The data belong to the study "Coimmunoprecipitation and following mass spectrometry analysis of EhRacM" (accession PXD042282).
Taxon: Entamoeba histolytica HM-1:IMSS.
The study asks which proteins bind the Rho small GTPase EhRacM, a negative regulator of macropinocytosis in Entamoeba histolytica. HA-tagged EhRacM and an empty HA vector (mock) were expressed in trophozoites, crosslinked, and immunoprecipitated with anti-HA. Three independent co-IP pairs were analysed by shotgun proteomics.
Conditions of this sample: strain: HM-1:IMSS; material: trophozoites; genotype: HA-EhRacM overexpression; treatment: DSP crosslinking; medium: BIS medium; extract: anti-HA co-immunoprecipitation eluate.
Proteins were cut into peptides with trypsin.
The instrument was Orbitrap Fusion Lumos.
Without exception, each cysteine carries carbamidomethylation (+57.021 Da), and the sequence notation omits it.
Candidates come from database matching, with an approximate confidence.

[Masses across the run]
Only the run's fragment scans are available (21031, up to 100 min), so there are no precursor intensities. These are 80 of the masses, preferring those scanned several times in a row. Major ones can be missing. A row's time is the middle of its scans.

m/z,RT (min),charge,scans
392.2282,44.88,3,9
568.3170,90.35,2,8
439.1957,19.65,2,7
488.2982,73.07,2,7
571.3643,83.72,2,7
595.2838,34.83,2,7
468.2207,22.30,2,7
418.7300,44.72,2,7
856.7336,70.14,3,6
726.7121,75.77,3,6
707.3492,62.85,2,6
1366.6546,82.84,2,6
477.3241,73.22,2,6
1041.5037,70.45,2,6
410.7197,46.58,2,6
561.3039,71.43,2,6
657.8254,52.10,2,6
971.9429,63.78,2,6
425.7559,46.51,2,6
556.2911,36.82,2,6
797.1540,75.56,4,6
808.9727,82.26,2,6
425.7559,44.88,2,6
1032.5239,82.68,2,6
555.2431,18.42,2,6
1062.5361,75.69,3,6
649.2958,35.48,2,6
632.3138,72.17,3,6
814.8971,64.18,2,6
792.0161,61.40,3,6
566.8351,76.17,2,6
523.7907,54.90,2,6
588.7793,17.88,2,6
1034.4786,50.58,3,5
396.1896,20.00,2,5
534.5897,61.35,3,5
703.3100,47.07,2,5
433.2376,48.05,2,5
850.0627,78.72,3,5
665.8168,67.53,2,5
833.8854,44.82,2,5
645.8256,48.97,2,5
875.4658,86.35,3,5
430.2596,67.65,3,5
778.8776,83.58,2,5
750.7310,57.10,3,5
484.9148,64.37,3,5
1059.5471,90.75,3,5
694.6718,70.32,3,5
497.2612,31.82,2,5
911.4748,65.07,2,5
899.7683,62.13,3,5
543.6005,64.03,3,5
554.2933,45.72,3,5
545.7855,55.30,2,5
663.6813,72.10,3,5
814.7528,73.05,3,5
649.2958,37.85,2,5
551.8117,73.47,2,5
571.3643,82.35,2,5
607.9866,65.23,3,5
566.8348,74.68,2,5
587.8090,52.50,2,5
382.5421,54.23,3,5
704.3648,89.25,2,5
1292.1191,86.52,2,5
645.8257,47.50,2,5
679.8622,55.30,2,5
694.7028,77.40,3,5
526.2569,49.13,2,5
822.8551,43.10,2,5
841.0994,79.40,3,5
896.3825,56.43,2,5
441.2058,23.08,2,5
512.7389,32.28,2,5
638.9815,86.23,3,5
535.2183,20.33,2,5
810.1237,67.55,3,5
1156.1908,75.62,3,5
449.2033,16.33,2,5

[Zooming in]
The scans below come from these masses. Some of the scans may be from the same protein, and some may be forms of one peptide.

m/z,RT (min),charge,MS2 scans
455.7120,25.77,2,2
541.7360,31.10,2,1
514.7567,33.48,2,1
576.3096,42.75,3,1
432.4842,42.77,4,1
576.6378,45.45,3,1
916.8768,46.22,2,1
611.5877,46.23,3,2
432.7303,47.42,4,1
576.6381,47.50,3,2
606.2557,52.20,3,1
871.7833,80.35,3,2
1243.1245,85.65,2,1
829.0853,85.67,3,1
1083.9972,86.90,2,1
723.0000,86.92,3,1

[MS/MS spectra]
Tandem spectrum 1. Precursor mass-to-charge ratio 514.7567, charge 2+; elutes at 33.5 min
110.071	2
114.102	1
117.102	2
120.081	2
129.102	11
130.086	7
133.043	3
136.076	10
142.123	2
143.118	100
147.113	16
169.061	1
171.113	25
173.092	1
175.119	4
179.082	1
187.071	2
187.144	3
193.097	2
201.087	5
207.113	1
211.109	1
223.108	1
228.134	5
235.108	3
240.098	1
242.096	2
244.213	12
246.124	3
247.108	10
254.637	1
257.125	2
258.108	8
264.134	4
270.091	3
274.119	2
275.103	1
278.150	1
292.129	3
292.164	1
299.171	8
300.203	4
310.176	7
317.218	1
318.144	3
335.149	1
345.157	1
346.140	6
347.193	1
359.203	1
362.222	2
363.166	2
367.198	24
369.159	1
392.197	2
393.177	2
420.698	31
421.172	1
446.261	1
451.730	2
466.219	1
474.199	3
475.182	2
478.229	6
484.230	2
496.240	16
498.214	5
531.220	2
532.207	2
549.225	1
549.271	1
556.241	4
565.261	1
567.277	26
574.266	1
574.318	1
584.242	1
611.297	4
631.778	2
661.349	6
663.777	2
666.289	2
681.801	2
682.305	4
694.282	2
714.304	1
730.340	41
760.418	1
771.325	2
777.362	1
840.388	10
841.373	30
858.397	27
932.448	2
Sequence: AVQYAEGYK, probability 0.99
From: PPi-type phosphoenolpyruvate carboxykinase 2 (PEPCK2, C4M1E4) (or a close relative)
Fragment ions: {"y1-H2O": 129.102, "y1-NH3": 130.086, "immonium Y": 136.076, "a2": 143.118, "y1": 147.113, "int(EG-H2O)": 169.061, "b2": 171.113, "int(AE-CO)": 173.092, "int(EG)": 187.071, "int(AE)": 201.087, "int(YA-CO)": 207.113, "int(VQ)": 228.134, "int(YA)": 235.108, "int(AEG-H2O)": 240.098, "int(AEG)": 258.108, "int(QY-CO)": 264.134, "int(QY)": 292.129, "y2-H2O": 292.164, "b3": 299.171, "y2": 310.176, "int(QYA)": 363.166, "y3": 367.198, "y7-H2O^2": 420.698, "int(YAEG)": 421.172, "y4-H2O": 478.229, "y4": 496.240, "y5-H2O": 549.271, "y5": 567.277, "y6": 730.340, "y7-H2O": 840.388, "y7-NH3": 841.373, "y7": 858.397}

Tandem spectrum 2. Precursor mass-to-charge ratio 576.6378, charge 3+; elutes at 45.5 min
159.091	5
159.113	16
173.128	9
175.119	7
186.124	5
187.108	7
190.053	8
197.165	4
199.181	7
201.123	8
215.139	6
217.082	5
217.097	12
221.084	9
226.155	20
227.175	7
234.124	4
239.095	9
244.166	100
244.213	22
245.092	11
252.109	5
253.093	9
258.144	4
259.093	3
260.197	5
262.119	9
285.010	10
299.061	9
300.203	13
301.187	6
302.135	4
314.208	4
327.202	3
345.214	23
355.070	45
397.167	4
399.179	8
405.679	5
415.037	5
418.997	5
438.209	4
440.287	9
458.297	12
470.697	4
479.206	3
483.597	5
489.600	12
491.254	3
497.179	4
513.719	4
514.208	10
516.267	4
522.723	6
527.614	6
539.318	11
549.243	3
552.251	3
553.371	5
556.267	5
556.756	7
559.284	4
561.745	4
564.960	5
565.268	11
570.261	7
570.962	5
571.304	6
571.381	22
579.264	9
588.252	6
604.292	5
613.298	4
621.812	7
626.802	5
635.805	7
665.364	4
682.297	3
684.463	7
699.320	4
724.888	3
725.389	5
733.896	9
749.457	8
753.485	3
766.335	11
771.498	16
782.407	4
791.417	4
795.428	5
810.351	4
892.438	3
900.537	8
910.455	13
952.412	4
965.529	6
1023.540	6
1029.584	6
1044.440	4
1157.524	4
Sequence: FNHN[Deamidated]GKEESILLTPK, probability 0.99
From: PPi-type phosphoenolpyruvate carboxykinase 2 (PEPCK2, C4M1E4) (or a close relative)
Fragment ions: {"int(SI-CO)": 173.128, "int(GK)": 186.124, "int(IL-CO)": 199.181, "int(SI)": 201.123, "int(LT)": 215.139, "int(ES)": 217.082, "y2-H2O": 226.155, "int(IL)": 227.175, "a2": 234.124, "y2": 244.166, "b2-NH3": 245.092, "int(NH)": 252.109, "int(HN[Deamidated])": 253.093, "int(KE)": 258.144, "int(EE)": 259.093, "b2": 262.119, "int(SIL)": 314.208, "y3-H2O": 327.202, "y3": 345.214, "b3": 399.179, "b7-H2O^2": 405.679, "int(HN[Deamidated]GK)": 438.209, "y4-H2O": 440.287, "y4": 458.297, "b8-NH3^2": 470.697, "b8^2": 479.206, "y13^3": 489.600, "b4-NH3": 497.179, "b9-H2O^2": 513.719, "b4": 514.208, "b9^2": 522.723, "y14^3": 527.614, "y5-H2O": 553.371, "b10-H2O^2": 570.261, "precursor-NH3^3": 570.962, "y5": 571.381, "b10^2": 579.264, "b11-H2O^2": 626.802, "b11^2": 635.805, "y12^2": 665.364, "b6-NH3": 682.297, "y6": 684.463, "b6": 699.320, "y13-H2O^2": 724.888, "y13-NH3^2": 725.389, "y13^2": 733.896, "y7-H2O": 753.485, "y7": 771.498, "b7-H2O": 810.351, "y8": 900.537, "y9": 1029.584, "b9": 1044.440, "b10": 1157.524}

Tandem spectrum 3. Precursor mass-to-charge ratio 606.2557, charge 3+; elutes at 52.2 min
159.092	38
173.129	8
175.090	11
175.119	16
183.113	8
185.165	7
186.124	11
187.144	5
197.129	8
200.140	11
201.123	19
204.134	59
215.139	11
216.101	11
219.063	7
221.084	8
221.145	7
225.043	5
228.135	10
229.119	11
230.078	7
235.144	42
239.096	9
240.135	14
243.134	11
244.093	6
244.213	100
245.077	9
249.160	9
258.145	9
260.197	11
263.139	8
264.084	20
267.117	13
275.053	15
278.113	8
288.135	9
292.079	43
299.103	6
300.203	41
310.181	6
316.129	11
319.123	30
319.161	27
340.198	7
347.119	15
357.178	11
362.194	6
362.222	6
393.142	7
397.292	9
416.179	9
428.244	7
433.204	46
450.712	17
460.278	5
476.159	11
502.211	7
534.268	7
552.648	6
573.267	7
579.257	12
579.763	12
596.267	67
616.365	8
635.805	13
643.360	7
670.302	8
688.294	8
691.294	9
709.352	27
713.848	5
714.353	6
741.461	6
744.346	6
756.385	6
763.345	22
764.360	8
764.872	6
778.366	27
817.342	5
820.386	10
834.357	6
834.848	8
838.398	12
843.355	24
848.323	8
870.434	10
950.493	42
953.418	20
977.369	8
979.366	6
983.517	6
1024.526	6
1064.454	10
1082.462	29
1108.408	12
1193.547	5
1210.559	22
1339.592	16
Sequence: MCWEKEDELYNDGK, probability 0.99
From: PPi-type phosphoenolpyruvate carboxykinase 2 (PEPCK2, C4M1E4) (or a close relative)
Fragment ions: {"immonium W": 159.092, "y2-H2O": 186.124, "y2": 204.134, "a2": 264.084, "b2": 292.079, "y3": 319.161, "int(YND)": 393.142, "y4-NH3": 416.179, "y4": 433.204, "int(CWE)": 476.159, "int(EKED)": 502.211, "int(WEKE)": 573.267, "y5": 596.267, "y11^2": 670.302, "y6": 709.352, "y12^2": 763.345, "y7-H2O": 820.386, "y13-H2O^2": 834.357, "y13-NH3^2": 834.848, "y7": 838.398, "y13^2": 843.355, "y8": 953.418, "b7": 979.366, "y9-H2O": 1064.454, "y9": 1082.462, "b8": 1108.408, "y10": 1210.559, "y11": 1339.592}

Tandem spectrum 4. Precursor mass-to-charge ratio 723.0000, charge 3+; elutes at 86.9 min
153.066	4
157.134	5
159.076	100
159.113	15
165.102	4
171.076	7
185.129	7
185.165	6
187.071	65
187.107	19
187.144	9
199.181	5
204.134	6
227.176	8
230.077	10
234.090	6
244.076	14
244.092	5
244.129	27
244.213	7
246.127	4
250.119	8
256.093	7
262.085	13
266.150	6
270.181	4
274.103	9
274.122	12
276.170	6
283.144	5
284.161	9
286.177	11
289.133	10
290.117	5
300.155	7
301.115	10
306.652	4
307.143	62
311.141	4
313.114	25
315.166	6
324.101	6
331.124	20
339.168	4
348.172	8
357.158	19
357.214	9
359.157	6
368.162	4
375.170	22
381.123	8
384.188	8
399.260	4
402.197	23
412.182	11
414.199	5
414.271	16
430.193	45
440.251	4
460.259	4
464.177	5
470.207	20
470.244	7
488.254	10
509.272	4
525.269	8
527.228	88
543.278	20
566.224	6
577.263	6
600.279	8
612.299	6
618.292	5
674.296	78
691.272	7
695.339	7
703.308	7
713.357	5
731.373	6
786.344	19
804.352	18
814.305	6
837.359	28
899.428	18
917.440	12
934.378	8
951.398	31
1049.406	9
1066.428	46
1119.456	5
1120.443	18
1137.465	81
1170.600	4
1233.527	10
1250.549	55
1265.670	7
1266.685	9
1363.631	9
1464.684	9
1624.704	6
Sequence: DASGVICTIIADNYFGYCK, probability 0.99
From: PPi-type phosphoenolpyruvate carboxykinase 2 (PEPCK2, C4M1E4) (or a close relative)
Fragment ions: {"int(IA-CO)": 157.134, "a2": 159.076, "int(IA)": 185.129, "b2": 187.071, "int(II-CO)": 199.181, "int(II)": 227.176, "int(DN)": 230.077, "int(CT-CO)": 234.090, "int(CT-H2O)": 244.076, "int(SGV)": 244.129, "int(IC-CO)": 246.127, "b3-H2O": 256.093, "int(CT)": 262.085, "int(GVI)": 270.181, "b3": 274.103, "int(IC)": 274.122, "int(YF-CO)": 283.144, "y2-H2O": 289.133, "y2-NH3": 290.117, "int(IAD)": 300.155, "int(ADN)": 301.115, "y2": 307.143, "int(YF)": 311.141, "b4-H2O": 313.114, "int(ASGV)": 315.166, "int(YC)": 324.101, "b4": 331.124, "int(ICT-H2O)": 357.158, "int(SGVI)": 357.214, "int(YFG)": 368.162, "int(ICT)": 375.170, "int(GYC)": 381.123, "a5": 402.197, "b5-H2O": 412.182, "int(IADN)": 414.199, "b5": 430.193, "int(ADNY)": 464.177, "y3": 470.207, "int(ICTI)": 488.254, "b6-H2O": 525.269, "y4": 527.228, "b6": 543.278, "y5": 674.296, "b7": 703.308, "b8-H2O": 786.344, "b8": 804.352, "y6": 837.359, "b9-H2O": 899.428, "b9": 917.440, "y7-NH3": 934.378, "y7": 951.398, "y8-NH3": 1049.406, "y8": 1066.428, "y9-H2O": 1119.456, "y9-NH3": 1120.443, "y9": 1137.465, "y10-NH3": 1233.527, "y10": 1250.549, "y11": 1363.631, "y12": 1464.684, "y13": 1624.704}
Probable second peptide in the scan: SVVLLLFKPYDYTVIPLGK/3 at m/z 722.43, with b2 187.107, y2 204.134, b3 286.177, b4 399.260, y4 414.271, y11 1265.670

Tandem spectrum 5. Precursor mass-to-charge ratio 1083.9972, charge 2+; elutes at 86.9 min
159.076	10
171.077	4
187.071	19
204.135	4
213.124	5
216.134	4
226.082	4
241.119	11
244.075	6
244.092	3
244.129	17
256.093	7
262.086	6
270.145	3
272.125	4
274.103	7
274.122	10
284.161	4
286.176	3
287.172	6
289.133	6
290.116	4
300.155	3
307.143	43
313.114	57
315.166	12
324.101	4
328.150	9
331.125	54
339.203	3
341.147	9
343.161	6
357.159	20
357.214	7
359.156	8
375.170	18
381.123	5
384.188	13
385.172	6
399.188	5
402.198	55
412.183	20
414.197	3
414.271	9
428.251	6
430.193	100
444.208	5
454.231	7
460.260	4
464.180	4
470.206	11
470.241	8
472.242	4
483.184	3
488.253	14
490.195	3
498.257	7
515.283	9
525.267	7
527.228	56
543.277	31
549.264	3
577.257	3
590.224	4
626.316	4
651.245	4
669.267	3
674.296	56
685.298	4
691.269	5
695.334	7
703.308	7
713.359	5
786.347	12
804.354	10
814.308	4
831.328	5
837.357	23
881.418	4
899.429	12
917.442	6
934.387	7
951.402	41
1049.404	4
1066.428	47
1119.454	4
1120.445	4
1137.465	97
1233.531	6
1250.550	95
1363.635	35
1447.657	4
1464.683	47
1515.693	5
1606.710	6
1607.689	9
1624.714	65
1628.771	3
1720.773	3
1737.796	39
The same neutral mass as scan 4, at another charge and at about the same time. Shared peaks include that scan's y6, y7, y8, y9, y10, y11, y12 and y13.
Sequence: DASGVICTIIADNYFGYCK, probability 0.99
From: PPi-type phosphoenolpyruvate carboxykinase 2 (PEPCK2, C4M1E4) (or a close relative)
Fragment ions: {"a2": 159.076, "b2": 187.071, "int(CT-H2O)": 244.075, "int(SGV)": 244.129, "b3-H2O": 256.093, "int(CT)": 262.086, "b3": 274.103, "int(IC)": 274.122, "y2-H2O": 289.133, "y2-NH3": 290.116, "int(IAD)": 300.155, "y2": 307.143, "b4-H2O": 313.114, "int(ASGV)": 315.166, "int(YC)": 324.101, "b4": 331.125, "int(ICT-H2O)": 357.159, "int(SGVI)": 357.214, "int(ICT)": 375.170, "int(GYC)": 381.123, "a5": 402.198, "b5-H2O": 412.183, "int(IADN)": 414.197, "b5": 430.193, "int(ADNY)": 464.180, "y3": 470.206, "int(ICTI)": 488.253, "a6": 515.283, "b6-H2O": 525.267, "y4": 527.228, "b6": 543.277, "y5": 674.296, "b7-H2O": 685.298, "b7": 703.308, "b8-H2O": 786.347, "b8": 804.354, "y6": 837.357, "b9-H2O": 899.429, "b9": 917.442, "y7": 951.402, "y8-NH3": 1049.404, "y8": 1066.428, "y9-H2O": 1119.454, "y9-NH3": 1120.445, "y9": 1137.465, "y10-NH3": 1233.531, "y10": 1250.550, "y11": 1363.635, "y12-NH3": 1447.657, "y12": 1464.683, "y13-H2O": 1606.710, "y13-NH3": 1607.689, "y13": 1624.714, "y14-NH3": 1720.773, "y14": 1737.796}

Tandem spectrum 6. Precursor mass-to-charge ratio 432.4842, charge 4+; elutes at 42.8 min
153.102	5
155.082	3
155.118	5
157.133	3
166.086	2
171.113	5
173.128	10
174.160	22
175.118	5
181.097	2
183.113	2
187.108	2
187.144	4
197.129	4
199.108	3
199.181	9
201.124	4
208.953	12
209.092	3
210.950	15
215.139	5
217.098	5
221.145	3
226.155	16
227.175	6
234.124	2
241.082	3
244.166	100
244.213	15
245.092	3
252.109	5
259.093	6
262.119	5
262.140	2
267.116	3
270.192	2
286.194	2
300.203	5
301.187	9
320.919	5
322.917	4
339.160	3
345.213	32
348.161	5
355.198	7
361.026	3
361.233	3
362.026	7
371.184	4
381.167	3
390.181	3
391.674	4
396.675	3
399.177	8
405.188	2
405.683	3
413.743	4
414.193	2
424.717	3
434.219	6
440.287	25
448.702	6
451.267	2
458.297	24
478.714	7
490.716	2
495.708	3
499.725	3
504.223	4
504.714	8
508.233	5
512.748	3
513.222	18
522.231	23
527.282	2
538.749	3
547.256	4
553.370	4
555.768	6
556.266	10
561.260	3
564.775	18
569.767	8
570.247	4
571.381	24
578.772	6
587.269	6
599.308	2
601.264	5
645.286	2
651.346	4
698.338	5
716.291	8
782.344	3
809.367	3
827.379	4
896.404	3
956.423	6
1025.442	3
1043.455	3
Compared with scan 2, this peptide measures about 0.98 Da lighter. The peaks in common include that scan's b2, b3, y2, y3, y4 and y5. Moved by the same mass, divided by the ion's charge: that scan's b4 to 513.222, b6 to 698.338, b8^2 to 478.714, b9 to 1043.455, b9^2 to 522.231.
Sequence: FNHNGKEESILLTPK, probability 0.99
From: PPi-type phosphoenolpyruvate carboxykinase 2 (PEPCK2, C4M1E4) (or a close relative)
Fragment ions: {"int(TP-CO)": 171.113, "int(SI-CO)": 173.128, "int(TP-H2O)": 181.097, "int(SI-H2O)": 183.113, "int(LT-CO)": 187.144, "int(LT-H2O)": 197.129, "int(TP)": 199.108, "int(IL-CO)": 199.181, "int(SI)": 201.124, "int(LT)": 215.139, "y2-H2O": 226.155, "int(IL)": 227.175, "a2": 234.124, "int(EE-H2O)": 241.082, "y2": 244.166, "b2-NH3": 245.092, "int(NH)": 252.109, "int(EE)": 259.093, "b2": 262.119, "y5^2": 286.194, "y3": 345.213, "a3": 371.184, "b3-H2O": 381.167, "b3": 399.177, "b7-H2O^2": 405.188, "b7-NH3^2": 405.683, "b7^2": 414.193, "y4-H2O": 440.287, "y4": 458.297, "b8^2": 478.714, "b4": 513.222, "b9^2": 522.231, "y14^3": 527.282, "y5-H2O": 553.370, "b10-H2O^2": 569.767, "b5": 570.247, "y5": 571.381, "b10^2": 578.772, "b6": 698.338, "b7-H2O": 809.367, "b7": 827.379, "b8": 956.423, "b9-H2O": 1025.442, "b9": 1043.455}

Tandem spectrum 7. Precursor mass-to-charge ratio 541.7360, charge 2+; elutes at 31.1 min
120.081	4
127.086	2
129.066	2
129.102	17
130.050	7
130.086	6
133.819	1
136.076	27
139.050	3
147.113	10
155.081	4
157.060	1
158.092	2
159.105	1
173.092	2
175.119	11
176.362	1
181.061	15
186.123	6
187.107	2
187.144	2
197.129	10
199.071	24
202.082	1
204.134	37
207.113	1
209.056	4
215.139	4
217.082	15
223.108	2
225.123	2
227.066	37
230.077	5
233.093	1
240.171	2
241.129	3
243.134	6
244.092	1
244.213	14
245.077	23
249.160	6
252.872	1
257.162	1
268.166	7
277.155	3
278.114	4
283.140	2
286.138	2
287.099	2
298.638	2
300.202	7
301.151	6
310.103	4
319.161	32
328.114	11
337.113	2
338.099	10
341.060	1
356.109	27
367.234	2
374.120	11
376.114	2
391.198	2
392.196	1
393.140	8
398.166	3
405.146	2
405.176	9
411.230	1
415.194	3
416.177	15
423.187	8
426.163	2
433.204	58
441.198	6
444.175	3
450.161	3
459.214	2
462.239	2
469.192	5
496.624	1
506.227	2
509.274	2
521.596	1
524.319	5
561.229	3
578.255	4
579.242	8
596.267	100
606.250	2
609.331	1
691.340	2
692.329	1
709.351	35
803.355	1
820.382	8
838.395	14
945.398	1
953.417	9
Relative to scan 3, this peptide measures about 734.29 Da lighter. The peaks in common include scan 3's y2, y3, y4, y5, y6, y7 and y8. Moved by the same mass: scan 3's b7 to 245.077 (b2 here), b8 to 374.120 (b3 here).
Sequence: EDELYNDGK, probability 0.99
From: PPi-type phosphoenolpyruvate carboxykinase 2 (PEPCK2, C4M1E4) (or a close relative)
Fragment ions: {"y1-H2O": 129.102, "y1-NH3": 130.086, "immonium Y": 136.076, "y1": 147.113, "y2-H2O": 186.123, "y2-NH3": 187.107, "int(ND-CO)": 202.082, "y2": 204.134, "int(EL-CO)": 215.139, "a2": 217.082, "int(EL-H2O)": 225.123, "b2-H2O": 227.066, "int(ND)": 230.077, "int(EL)": 243.134, "b2": 245.077, "int(LY-CO)": 249.160, "int(LY)": 277.155, "int(YN)": 278.114, "int(NDG)": 287.099, "y5^2": 298.638, "y3-H2O": 301.151, "y3": 319.161, "b3-H2O": 356.109, "b3": 374.120, "int(LYN)": 391.198, "int(YND)": 393.140, "y4-H2O": 415.194, "y4-NH3": 416.177, "y4": 433.204, "int(YNDG)": 450.161, "b4-H2O": 469.192, "int(LYND)": 506.227, "y5-H2O": 578.255, "y5-NH3": 579.242, "y5": 596.267, "y6-H2O": 691.340, "y6-NH3": 692.329, "y6": 709.351, "y7-H2O": 820.382, "y7": 838.395, "y8": 953.417}

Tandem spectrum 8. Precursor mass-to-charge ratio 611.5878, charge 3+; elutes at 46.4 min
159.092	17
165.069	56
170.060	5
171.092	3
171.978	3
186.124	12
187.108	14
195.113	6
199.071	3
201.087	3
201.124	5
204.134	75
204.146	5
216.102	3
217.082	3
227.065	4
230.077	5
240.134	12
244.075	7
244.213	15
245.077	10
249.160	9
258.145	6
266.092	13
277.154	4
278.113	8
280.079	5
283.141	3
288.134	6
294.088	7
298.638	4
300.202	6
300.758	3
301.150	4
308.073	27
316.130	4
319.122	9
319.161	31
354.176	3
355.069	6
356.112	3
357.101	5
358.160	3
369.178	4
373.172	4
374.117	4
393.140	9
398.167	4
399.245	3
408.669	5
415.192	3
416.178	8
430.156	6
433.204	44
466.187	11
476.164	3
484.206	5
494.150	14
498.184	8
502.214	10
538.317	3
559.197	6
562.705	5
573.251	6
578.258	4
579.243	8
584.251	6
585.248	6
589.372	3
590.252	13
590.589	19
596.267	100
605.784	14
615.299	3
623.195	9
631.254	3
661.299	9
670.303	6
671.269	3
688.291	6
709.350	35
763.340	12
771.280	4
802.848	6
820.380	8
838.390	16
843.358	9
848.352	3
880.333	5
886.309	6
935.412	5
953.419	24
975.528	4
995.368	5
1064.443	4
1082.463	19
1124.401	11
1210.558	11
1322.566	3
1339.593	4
Compared with scan 3, the neutral mass is about 16.00 Da heavier. Recurring here: that scan's y7, y8, y9, y10, y11, y11^2, y12^2 and y13^2. Shifted by that mass: scan 3's b2 to 308.073, b7 to 995.368, b8 to 1124.401.
Sequence: M[Oxidation]CWEKEDELYNDGK, probability 0.99
From: PPi-type phosphoenolpyruvate carboxykinase 2 (PEPCK2, C4M1E4) (or a close relative)
Fragment ions: {"immonium W": 159.092, "y2-H2O": 186.124, "y2-NH3": 187.108, "y2": 204.134, "int(ED-CO)": 217.082, "int(ED-H2O)": 227.065, "int(ND)": 230.077, "int(EK-H2O)": 240.134, "b2-CH4SO": 244.075, "int(ED)": 245.077, "int(LY-CO)": 249.160, "int(EK)": 258.145, "int(LY)": 277.154, "int(YN)": 278.113, "a2": 280.079, "int(WE-CO)": 288.134, "y5^2": 298.638, "y3-H2O": 301.150, "b2": 308.073, "int(WE)": 316.130, "y3": 319.161, "int(DEL)": 358.160, "int(KED)": 373.172, "int(EDE)": 374.117, "int(YND)": 393.140, "y4-H2O": 415.192, "y4-NH3": 416.178, "b3-CH4SO": 430.156, "y4": 433.204, "b3": 494.150, "b7^2": 498.184, "int(EKED)": 502.214, "b4-CH4SO": 559.197, "b8^2": 562.705, "y5-H2O": 578.258, "y5-NH3": 579.243, "precursor-CH4SO^3": 590.252, "precursor-CH4SO^3 13C": 590.589, "y5": 596.267, "y10^2": 605.784, "b4": 623.195, "y11-H2O^2": 661.299, "y11^2": 670.303, "y6": 709.350, "y12^2": 763.340, "y7-H2O": 820.380, "y7": 838.390, "y13^2": 843.358, "b6": 880.333, "y8-H2O": 935.412, "y8": 953.419, "b7": 995.368, "y9-H2O": 1064.443, "y9": 1082.463, "b8": 1124.401, "y10": 1210.558, "y11-NH3": 1322.566, "y11": 1339.593}

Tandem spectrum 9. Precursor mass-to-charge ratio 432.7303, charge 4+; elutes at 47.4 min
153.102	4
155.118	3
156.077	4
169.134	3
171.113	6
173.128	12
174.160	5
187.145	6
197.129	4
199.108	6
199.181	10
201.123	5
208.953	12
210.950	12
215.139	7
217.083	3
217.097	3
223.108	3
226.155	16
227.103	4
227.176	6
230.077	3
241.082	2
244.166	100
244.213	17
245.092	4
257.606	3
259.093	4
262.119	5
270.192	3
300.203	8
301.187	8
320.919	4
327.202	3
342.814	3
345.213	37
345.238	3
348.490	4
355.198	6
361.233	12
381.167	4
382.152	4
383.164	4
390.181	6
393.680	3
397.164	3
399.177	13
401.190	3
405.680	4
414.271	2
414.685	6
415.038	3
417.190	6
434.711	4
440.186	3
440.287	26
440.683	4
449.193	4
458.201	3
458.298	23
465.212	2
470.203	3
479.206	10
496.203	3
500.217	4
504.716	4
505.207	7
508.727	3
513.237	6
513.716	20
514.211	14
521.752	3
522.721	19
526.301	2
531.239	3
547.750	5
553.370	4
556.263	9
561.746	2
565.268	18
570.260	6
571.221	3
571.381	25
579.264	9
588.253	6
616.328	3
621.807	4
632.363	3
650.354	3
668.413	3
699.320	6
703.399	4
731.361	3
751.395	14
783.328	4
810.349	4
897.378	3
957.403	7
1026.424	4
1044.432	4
Same neutral mass as scan 2, at another charge, but 2 min later. The peaks in common include that scan's b8^2, b9, b9^2, b10^2, y2, y3, y4 and y5.
Sequence: FNHN[Deamidated]GKEESILLTPK, probability 0.98
From: PPi-type phosphoenolpyruvate carboxykinase 2 (PEPCK2, C4M1E4) (or a close relative)
Fragment ions: {"int(TP-CO)": 171.113, "int(SI-CO)": 173.128, "int(LT-CO)": 187.145, "int(LT-H2O)": 197.129, "int(TP)": 199.108, "int(IL-CO)": 199.181, "int(SI)": 201.123, "int(LT)": 215.139, "int(ES)": 217.083, "y2-H2O": 226.155, "int(IL)": 227.176, "int(EE-H2O)": 241.082, "y2": 244.166, "b2-NH3": 245.092, "b4^2": 257.606, "int(EE)": 259.093, "b2": 262.119, "y3-H2O": 327.202, "y3": 345.213, "b3-H2O": 381.167, "b3-NH3": 382.152, "b3": 399.177, "b7-H2O^2": 405.680, "b7^2": 414.685, "y4-H2O": 440.287, "y4": 458.298, "b8-H2O^2": 470.203, "b8^2": 479.206, "b9-H2O^2": 513.716, "b9^2": 522.721, "y5-H2O": 553.370, "b10-H2O^2": 570.260, "b5": 571.221, "y5": 571.381, "b10^2": 579.264, "b6": 699.320, "b7-H2O": 810.349, "b8": 957.403, "b9-H2O": 1026.424, "b9": 1044.432}

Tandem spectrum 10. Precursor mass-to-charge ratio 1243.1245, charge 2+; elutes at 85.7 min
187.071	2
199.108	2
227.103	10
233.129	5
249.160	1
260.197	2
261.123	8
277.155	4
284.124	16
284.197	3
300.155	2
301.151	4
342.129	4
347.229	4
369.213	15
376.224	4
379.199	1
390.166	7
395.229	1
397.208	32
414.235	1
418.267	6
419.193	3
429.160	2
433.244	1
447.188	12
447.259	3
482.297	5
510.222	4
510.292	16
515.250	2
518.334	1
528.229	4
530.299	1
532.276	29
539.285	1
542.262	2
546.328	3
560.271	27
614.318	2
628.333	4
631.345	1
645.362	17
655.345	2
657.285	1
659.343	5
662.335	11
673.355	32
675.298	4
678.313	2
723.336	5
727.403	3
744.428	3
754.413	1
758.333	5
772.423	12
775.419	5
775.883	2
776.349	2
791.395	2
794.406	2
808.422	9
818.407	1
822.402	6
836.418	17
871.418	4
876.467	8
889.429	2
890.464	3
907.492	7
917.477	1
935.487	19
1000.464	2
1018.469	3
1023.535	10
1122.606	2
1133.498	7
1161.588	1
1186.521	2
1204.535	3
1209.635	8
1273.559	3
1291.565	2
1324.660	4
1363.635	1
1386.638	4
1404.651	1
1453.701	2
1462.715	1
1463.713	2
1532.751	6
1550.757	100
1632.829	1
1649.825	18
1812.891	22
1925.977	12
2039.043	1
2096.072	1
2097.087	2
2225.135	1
Sequence: YPEGIIYVPEDSVFTIEDASIK, probability 0.99
From: PPi-type phosphoenolpyruvate carboxykinase 2 (PEPCK2, C4M1E4) (or a close relative)
Fragment ions: {"int(EG)": 187.071, "int(PE-CO)": 199.108, "int(PE)": 227.103, "a2": 233.129, "int(IY-CO)": 249.160, "y2": 260.197, "b2": 261.123, "int(IY)": 277.155, "int(PEG)": 284.124, "int(GII)": 284.197, "int(EGI)": 300.155, "int(PED)": 342.129, "y3": 347.229, "int(IYV)": 376.224, "b3": 390.166, "int(PEGI)": 397.208, "y4": 418.267, "a4": 419.193, "int(PEDS)": 429.160, "b4": 447.188, "int(GIIY)": 447.259, "int(PEGII)": 510.292, "int(PEDSV)": 528.229, "a5": 532.276, "b5-H2O": 542.262, "b5": 560.271, "a6": 645.362, "b6-H2O": 655.345, "y6": 662.335, "b6": 673.355, "int(PEDSVF)": 675.298, "y7": 775.419, "y14^2": 775.883, "a7": 808.422, "b7-H2O": 818.407, "b7": 836.418, "y8": 876.467, "a8": 907.492, "b8-H2O": 917.477, "b8": 935.487, "y9": 1023.535, "y10": 1122.606, "b10": 1161.588, "y11": 1209.635, "y12": 1324.660, "b12": 1363.635, "y13": 1453.701, "b13": 1462.715, "b13 13C": 1463.713, "y14-H2O": 1532.751, "y14": 1550.757, "y15": 1649.825, "y16": 1812.891, "y17": 1925.977, "y18": 2039.043, "y19": 2096.072, "y19 13C": 2097.087, "y20": 2225.135}

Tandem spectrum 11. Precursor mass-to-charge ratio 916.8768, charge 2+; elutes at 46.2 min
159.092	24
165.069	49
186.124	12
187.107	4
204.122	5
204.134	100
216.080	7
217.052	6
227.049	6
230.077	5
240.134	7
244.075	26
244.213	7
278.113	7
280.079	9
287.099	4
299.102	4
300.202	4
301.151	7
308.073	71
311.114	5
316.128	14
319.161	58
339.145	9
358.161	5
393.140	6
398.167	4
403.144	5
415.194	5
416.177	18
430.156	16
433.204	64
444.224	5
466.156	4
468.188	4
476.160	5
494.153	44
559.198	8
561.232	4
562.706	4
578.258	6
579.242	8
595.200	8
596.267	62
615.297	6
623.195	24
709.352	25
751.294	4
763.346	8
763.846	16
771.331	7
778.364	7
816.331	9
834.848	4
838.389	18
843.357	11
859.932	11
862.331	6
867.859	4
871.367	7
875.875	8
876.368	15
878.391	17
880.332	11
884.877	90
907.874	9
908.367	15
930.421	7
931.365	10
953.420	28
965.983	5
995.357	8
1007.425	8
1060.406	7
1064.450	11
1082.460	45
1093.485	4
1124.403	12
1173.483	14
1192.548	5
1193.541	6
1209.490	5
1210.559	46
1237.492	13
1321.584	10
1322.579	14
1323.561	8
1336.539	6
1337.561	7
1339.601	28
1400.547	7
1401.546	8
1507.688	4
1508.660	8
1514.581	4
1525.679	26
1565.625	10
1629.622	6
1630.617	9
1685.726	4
The same neutral mass as scan 8, in a different charge state and at about the same time. Shared peaks include scan 8's y6, y7, y8, y9, y10, y11, y12^2 and y13^2.
Sequence: M[Oxidation]CWEKEDELYNDGK, probability 0.99
From: PPi-type phosphoenolpyruvate carboxykinase 2 (PEPCK2, C4M1E4) (or a close relative)
Fragment ions: {"immonium W": 159.092, "y2-H2O": 186.124, "y2-NH3": 187.107, "y2": 204.134, "int(ND)": 230.077, "b2-CH4SO": 244.075, "int(YN)": 278.113, "a2": 280.079, "int(NDG)": 287.099, "y3-H2O": 301.151, "b2": 308.073, "int(WE)": 316.128, "y3": 319.161, "int(DEL)": 358.161, "int(YND)": 393.140, "y4-H2O": 415.194, "y4-NH3": 416.177, "b3-CH4SO": 430.156, "y4": 433.204, "int(WEK)": 444.224, "a3": 466.156, "int(CWE)": 476.160, "b3": 494.153, "b4-CH4SO": 559.198, "b8^2": 562.706, "y5-H2O": 578.258, "y5-NH3": 579.242, "a4": 595.200, "y5": 596.267, "b4": 623.195, "y6": 709.352, "b5": 751.294, "y12^2": 763.346, "b6-CH4SO": 816.331, "y13-NH3^2": 834.848, "y7": 838.389, "y13^2": 843.357, "b6": 880.332, "precursor-CH4SO^2": 884.877, "precursor-H2O^2": 907.874, "precursor-NH3^2": 908.367, "b7-CH4SO": 931.365, "y8": 953.420, "b7": 995.357, "b8-CH4SO": 1060.406, "y9-H2O": 1064.450, "y9": 1082.460, "b8": 1124.403, "b9-CH4SO": 1173.483, "y10-H2O": 1192.548, "y10-NH3": 1193.541, "a9": 1209.490, "y10": 1210.559, "b9": 1237.492, "y11-H2O": 1321.584, "y11-NH3": 1322.579, "y11": 1339.601, "b10": 1400.547, "b10 13C": 1401.546, "y12-NH3": 1508.660, "b11": 1514.581, "y12": 1525.679, "b12-CH4SO": 1565.625, "b12": 1629.622, "b12 13C": 1630.617, "y13": 1685.726}

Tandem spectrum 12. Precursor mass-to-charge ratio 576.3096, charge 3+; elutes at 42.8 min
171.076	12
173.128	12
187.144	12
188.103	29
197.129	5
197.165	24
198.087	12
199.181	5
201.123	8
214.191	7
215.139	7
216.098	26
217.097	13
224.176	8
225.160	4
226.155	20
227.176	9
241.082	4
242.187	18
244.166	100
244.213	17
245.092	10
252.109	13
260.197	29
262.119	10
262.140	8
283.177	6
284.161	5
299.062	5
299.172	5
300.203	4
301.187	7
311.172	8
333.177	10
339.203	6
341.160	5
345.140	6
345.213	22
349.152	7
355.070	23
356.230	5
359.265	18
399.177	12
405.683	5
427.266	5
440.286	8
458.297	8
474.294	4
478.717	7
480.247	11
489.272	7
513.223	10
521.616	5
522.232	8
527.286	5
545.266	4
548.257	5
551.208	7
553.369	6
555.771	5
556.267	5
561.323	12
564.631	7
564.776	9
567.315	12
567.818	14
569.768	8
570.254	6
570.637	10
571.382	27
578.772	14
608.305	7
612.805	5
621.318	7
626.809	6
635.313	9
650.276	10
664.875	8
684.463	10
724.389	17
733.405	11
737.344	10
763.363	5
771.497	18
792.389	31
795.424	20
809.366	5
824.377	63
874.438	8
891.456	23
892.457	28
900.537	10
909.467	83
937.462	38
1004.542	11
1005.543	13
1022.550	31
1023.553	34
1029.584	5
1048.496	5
Same neutral mass as scan 6, in a different charge state and at about the same time. Shared peaks include scan 6's b8^2, b9^2, b10^2, y2, y3, y4, y5 and y14^3.
Sequence: FNHNGKEESILLTPK, probability 0.99
From: PPi-type phosphoenolpyruvate carboxykinase 2 (PEPCK2, C4M1E4) (or a close relative)
Fragment ions: {"y2-H2O": 226.155, "y2": 244.166, "b2-NH3": 245.092, "b2": 262.119, "b6-NH3^2": 341.160, "y3": 345.213, "b3": 399.177, "b7-NH3^2": 405.683, "y4-H2O": 440.286, "y4": 458.297, "b8^2": 478.717, "y13^3": 489.272, "b4": 513.223, "b9^2": 522.232, "y14^3": 527.286, "y5-H2O": 553.369, "b10-H2O^2": 569.768, "b10-NH3^2": 570.254, "precursor-NH3^3": 570.637, "y5": 571.382, "b10^2": 578.772, "b11^2": 635.313, "y12^2": 664.875, "y6": 684.463, "y13^2": 733.405, "y7": 771.497, "b7-H2O": 809.366, "y8": 900.537, "y9": 1029.584}
Probable second peptide in the scan: KINAYSDVLK/2 at m/z 575.83, with b2 242.187, y2 260.197, b3 356.230, y3 359.265, b4 427.266, y4 474.294, y5 561.323, y6 724.389, b7 792.389, y7 795.424, b8 891.456, y8 909.467, b9 1004.542, y9 1022.550

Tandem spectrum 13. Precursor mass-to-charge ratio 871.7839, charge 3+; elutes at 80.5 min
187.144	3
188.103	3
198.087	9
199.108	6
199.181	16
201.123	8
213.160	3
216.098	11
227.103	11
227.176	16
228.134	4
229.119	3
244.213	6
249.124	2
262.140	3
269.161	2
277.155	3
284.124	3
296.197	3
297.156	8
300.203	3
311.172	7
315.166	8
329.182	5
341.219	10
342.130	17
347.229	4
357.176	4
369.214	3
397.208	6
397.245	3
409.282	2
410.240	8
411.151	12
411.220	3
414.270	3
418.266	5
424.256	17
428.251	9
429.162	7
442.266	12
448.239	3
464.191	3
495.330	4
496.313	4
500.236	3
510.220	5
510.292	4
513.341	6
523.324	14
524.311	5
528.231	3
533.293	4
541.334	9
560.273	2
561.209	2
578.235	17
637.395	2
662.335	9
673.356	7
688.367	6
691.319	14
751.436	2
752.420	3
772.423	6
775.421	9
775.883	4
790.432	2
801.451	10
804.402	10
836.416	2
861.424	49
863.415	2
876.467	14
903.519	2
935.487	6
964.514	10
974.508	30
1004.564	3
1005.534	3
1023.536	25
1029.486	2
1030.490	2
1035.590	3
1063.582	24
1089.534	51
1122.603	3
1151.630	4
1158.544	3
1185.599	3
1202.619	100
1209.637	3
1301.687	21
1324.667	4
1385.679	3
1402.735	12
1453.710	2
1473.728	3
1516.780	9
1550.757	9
Against scan 10, this peptide measures about 128.10 Da heavier. Recurring here: scan 10's y8, y9, y10, y11, y12, y13, y14 and y14^2. Shifted by that mass: scan 10's b5 to 688.367 (b6 here), b6 to 801.451 (b7 here), b7 to 964.514 (b8 here), b8 to 1063.582 (b9 here).
Sequence: KYPEGIIYVPEDSVFTIEDASIK, probability 0.99
From: PPi-type phosphoenolpyruvate carboxykinase 2 (PEPCK2, C4M1E4) (or a close relative)
Fragment ions: {"y4-NH3^2": 201.123, "int(PEG)": 284.124, "int(PED)": 342.130, "y3": 347.229, "int(PEGI)": 397.208, "y4": 418.266, "int(PEDS)": 429.162, "int(PEGII)": 510.292, "int(PEDSV)": 528.231, "y5": 533.293, "y6": 662.335, "int(PEGIIY)": 673.356, "b6": 688.367, "y7": 775.421, "y14^2": 775.883, "b7": 801.451, "y8": 876.467, "b8": 964.514, "y9-H2O": 1005.534, "y9": 1023.536, "a9": 1035.590, "b9": 1063.582, "b19-H2O^2": 1089.534, "y10": 1122.603, "y11": 1209.637, "y12": 1324.667, "y13": 1453.710, "b13-H2O": 1473.728, "y14": 1550.757}
Probable second peptide in the scan: LLNTVIDLGLINCER/2 at m/z 871.98, with b2 227.176, b3 341.219, b4 442.266, y3 464.191, b5 541.334, y4 578.235, y5 691.319, y6 804.402, y7 861.424, y8 974.508, y10 1202.619, y11 1301.687, y12 1402.735, y13 1516.780

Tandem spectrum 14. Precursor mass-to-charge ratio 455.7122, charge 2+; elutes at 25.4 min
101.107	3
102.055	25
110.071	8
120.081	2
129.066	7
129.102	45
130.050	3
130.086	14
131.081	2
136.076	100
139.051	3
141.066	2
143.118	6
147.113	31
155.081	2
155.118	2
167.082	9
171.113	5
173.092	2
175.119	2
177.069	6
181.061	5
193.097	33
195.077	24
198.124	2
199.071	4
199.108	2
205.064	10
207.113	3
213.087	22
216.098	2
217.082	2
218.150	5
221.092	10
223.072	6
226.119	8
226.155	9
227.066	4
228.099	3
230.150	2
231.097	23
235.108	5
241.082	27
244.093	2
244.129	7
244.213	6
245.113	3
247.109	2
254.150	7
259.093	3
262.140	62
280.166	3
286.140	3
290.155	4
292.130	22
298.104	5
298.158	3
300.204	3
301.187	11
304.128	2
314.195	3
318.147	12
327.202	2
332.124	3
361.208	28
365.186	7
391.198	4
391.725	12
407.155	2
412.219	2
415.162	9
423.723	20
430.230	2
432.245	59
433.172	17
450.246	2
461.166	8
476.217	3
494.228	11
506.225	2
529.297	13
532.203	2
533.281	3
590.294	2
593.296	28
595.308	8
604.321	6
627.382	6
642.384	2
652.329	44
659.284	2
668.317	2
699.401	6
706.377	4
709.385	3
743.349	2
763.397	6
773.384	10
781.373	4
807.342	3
Sequence: EEGYAVDK, probability 0.99
From: PPi-type phosphoenolpyruvate carboxykinase 2 (PEPCK2, C4M1E4) (or a close relative)
Fragment ions: {"immonium K": 101.107, "a1": 102.055, "y1-H2O": 129.102, "y1-NH3": 130.086, "immonium Y": 136.076, "int(AV-CO)": 143.118, "y1": 147.113, "int(AV)": 171.113, "int(GY-CO)": 193.097, "int(YA-CO)": 207.113, "int(GY)": 221.092, "a2": 231.097, "int(YA)": 235.108, "b2-H2O": 241.082, "y2-H2O": 244.129, "y2-NH3": 245.113, "b2": 259.093, "y2": 262.140, "int(AVD)": 286.140, "int(GYA)": 292.130, "b3-H2O": 298.104, "y5^2": 298.158, "y3": 361.208, "int(GYAV)": 391.198, "y4": 432.245, "b4-H2O": 461.166, "b5-H2O": 532.203, "y5": 595.308, "y6": 652.329, "y7": 781.373}

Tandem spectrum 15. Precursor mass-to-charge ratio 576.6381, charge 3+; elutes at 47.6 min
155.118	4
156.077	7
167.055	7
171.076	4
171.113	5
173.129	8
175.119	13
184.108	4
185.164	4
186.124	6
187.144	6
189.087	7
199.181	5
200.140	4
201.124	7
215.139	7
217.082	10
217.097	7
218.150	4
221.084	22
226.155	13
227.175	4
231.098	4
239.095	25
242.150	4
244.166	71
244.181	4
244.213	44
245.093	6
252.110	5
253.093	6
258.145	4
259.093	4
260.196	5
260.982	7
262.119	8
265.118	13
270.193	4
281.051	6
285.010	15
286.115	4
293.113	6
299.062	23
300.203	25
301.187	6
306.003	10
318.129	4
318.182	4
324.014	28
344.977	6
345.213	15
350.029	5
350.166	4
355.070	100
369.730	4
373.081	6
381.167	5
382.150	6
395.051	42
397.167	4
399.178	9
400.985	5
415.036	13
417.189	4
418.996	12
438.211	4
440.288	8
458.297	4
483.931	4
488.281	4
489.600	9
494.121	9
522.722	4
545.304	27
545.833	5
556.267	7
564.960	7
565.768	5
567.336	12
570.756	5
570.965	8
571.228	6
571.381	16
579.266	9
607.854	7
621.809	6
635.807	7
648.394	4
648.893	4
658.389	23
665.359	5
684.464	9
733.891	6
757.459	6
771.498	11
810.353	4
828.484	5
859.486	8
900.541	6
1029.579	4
The same neutral mass as scan 9, in a different charge state and at about the same time. Shared peaks include that scan's b3, b5, b9^2, b10^2, y2, y3, y4 and y5.
Sequence: FNHN[Deamidated]GKEESILLTPK, probability 0.98
From: PPi-type phosphoenolpyruvate carboxykinase 2 (PEPCK2, C4M1E4) (or a close relative)
Fragment ions: {"y2-H2O": 226.155, "y2": 244.166, "b2-NH3": 245.093, "b2": 262.119, "b5^2": 286.115, "y3": 345.213, "b6^2": 350.166, "b3-H2O": 381.167, "b3-NH3": 382.150, "b3": 399.178, "int(HN[Deamidated]GK)": 438.211, "y4-H2O": 440.288, "y4": 458.297, "y13^3": 489.600, "b9^2": 522.722, "b10-NH3^2": 570.756, "precursor-NH3^3": 570.965, "b5": 571.228, "y5": 571.381, "b10^2": 579.266, "y11^2": 607.854, "b11^2": 635.807, "y6": 684.464, "y13^2": 733.891, "y7": 771.498, "b7-H2O": 810.353, "y8": 900.541, "y9": 1029.579}

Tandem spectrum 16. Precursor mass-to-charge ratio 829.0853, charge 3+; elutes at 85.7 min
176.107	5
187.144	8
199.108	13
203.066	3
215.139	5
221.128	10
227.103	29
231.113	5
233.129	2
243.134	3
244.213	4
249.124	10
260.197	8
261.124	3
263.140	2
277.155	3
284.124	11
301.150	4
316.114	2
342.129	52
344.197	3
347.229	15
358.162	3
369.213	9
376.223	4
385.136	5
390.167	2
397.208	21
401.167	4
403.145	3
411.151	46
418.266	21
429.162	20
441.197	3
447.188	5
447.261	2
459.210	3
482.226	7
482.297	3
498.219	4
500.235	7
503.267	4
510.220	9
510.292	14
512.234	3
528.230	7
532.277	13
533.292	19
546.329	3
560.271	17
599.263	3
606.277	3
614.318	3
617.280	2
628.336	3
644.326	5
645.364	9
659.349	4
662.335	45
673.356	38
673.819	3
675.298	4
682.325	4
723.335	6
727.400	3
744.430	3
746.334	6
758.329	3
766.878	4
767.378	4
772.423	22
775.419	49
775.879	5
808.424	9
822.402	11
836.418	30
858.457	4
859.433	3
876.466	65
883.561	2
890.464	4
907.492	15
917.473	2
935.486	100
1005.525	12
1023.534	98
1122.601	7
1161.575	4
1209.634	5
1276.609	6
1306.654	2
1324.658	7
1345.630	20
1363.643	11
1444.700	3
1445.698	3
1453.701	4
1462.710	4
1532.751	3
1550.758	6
Same neutral mass as scan 10, at another charge and at about the same time. Recurring here: scan 10's y8, y9, y10, y11, y12, y13, y14 and y14^2.
Sequence: YPEGIIYVPEDSVFTIEDASIK, probability 0.99
From: PPi-type phosphoenolpyruvate carboxykinase 2 (PEPCK2, C4M1E4) (or a close relative)
Fragment ions: {"int(TI-CO)": 187.144, "int(PE-CO)": 199.108, "int(DS)": 203.066, "int(TI)": 215.139, "int(FT-CO)": 221.128, "int(PE)": 227.103, "int(FT-H2O)": 231.113, "a2": 233.129, "int(IE)": 243.134, "int(FT)": 249.124, "y2": 260.197, "b2": 261.124, "int(YV)": 263.140, "int(IY)": 277.155, "int(PEG)": 284.124, "int(EDA)": 316.114, "int(PED)": 342.129, "y3": 347.229, "int(IED)": 358.162, "int(IYV)": 376.223, "b3": 390.167, "int(PEGI)": 397.208, "int(EDAS)": 403.145, "y4": 418.266, "int(PEDS)": 429.162, "int(VPED)": 441.197, "b4": 447.188, "int(GIIY)": 447.261, "int(TIED)": 459.210, "y9-H2O^2": 503.267, "int(PEGII)": 510.292, "int(PEDSV)": 528.230, "a5": 532.277, "y5": 533.292, "b5": 560.271, "y6-H2O": 644.326, "a6": 645.364, "y6": 662.335, "b6": 673.356, "int(PEDSVF)": 675.298, "y14-H2O^2": 766.878, "y14-H2O^2 13C": 767.378, "y7": 775.419, "y14^2": 775.879, "a7": 808.424, "b7": 836.418, "y8-H2O": 858.457, "y8-NH3": 859.433, "y8": 876.466, "a8": 907.492, "b8-H2O": 917.473, "b8": 935.486, "y9-H2O": 1005.525, "y9": 1023.534, "y10": 1122.601, "b10": 1161.575, "y11": 1209.634, "b11": 1276.609, "y12-H2O": 1306.654, "y12": 1324.658, "b12-H2O": 1345.630, "b12": 1363.643, "b13-H2O": 1444.700, "b13-H2O 13C": 1445.698, "y13": 1453.701, "b13": 1462.710, "y14-H2O": 1532.751, "y14": 1550.758}

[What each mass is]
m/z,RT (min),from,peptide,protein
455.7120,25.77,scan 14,EEGYAVDK,PEPCK2 (or a close relative)
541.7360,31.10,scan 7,EDELYNDGK,PEPCK2 (or a close relative)
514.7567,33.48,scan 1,AVQYAEGYK,PEPCK2 (or a close relative)
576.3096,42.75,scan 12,FNHNGKEESILLTPK,PEPCK2 (or a close relative)
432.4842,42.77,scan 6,FNHNGKEESILLTPK,PEPCK2 (or a close relative)
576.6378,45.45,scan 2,FNHN[Deamidated]GKEESILLTPK,PEPCK2 (or a close relative)
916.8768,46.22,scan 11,M[Oxidation]CWEKEDELYNDGK,PEPCK2 (or a close relative)
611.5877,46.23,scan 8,M[Oxidation]CWEKEDELYNDGK,PEPCK2 (or a close relative)
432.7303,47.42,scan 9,FNHN[Deamidated]GKEESILLTPK,PEPCK2 (or a close relative)
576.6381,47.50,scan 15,FNHN[Deamidated]GKEESILLTPK,PEPCK2 (or a close relative)
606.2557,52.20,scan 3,MCWEKEDELYNDGK,PEPCK2 (or a close relative)
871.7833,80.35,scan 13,KYPEGIIYVPEDSVFTIEDASIK,PEPCK2 (or a close relative)
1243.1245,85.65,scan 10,YPEGIIYVPEDSVFTIEDASIK,PEPCK2 (or a close relative)
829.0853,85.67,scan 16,YPEGIIYVPEDSVFTIEDASIK,PEPCK2 (or a close relative)
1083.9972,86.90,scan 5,DASGVICTIIADNYFGYCK,PEPCK2 (or a close relative)
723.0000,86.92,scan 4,DASGVICTIIADNYFGYCK,PEPCK2 (or a close relative)

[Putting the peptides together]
- Scans 1, 2, 3, 4, 5, 6, 7, 8, 9, 10, 11, 12, 13, 14, 15 and 16: 8 peptides of PPi-type phosphoenolpyruvate carboxykinase 2 (PEPCK2, C4M1E4). These scans cover residues 297-310, 318-336, 375-383 and 399-444 of its 1153 residues. Each could also come from a close relative.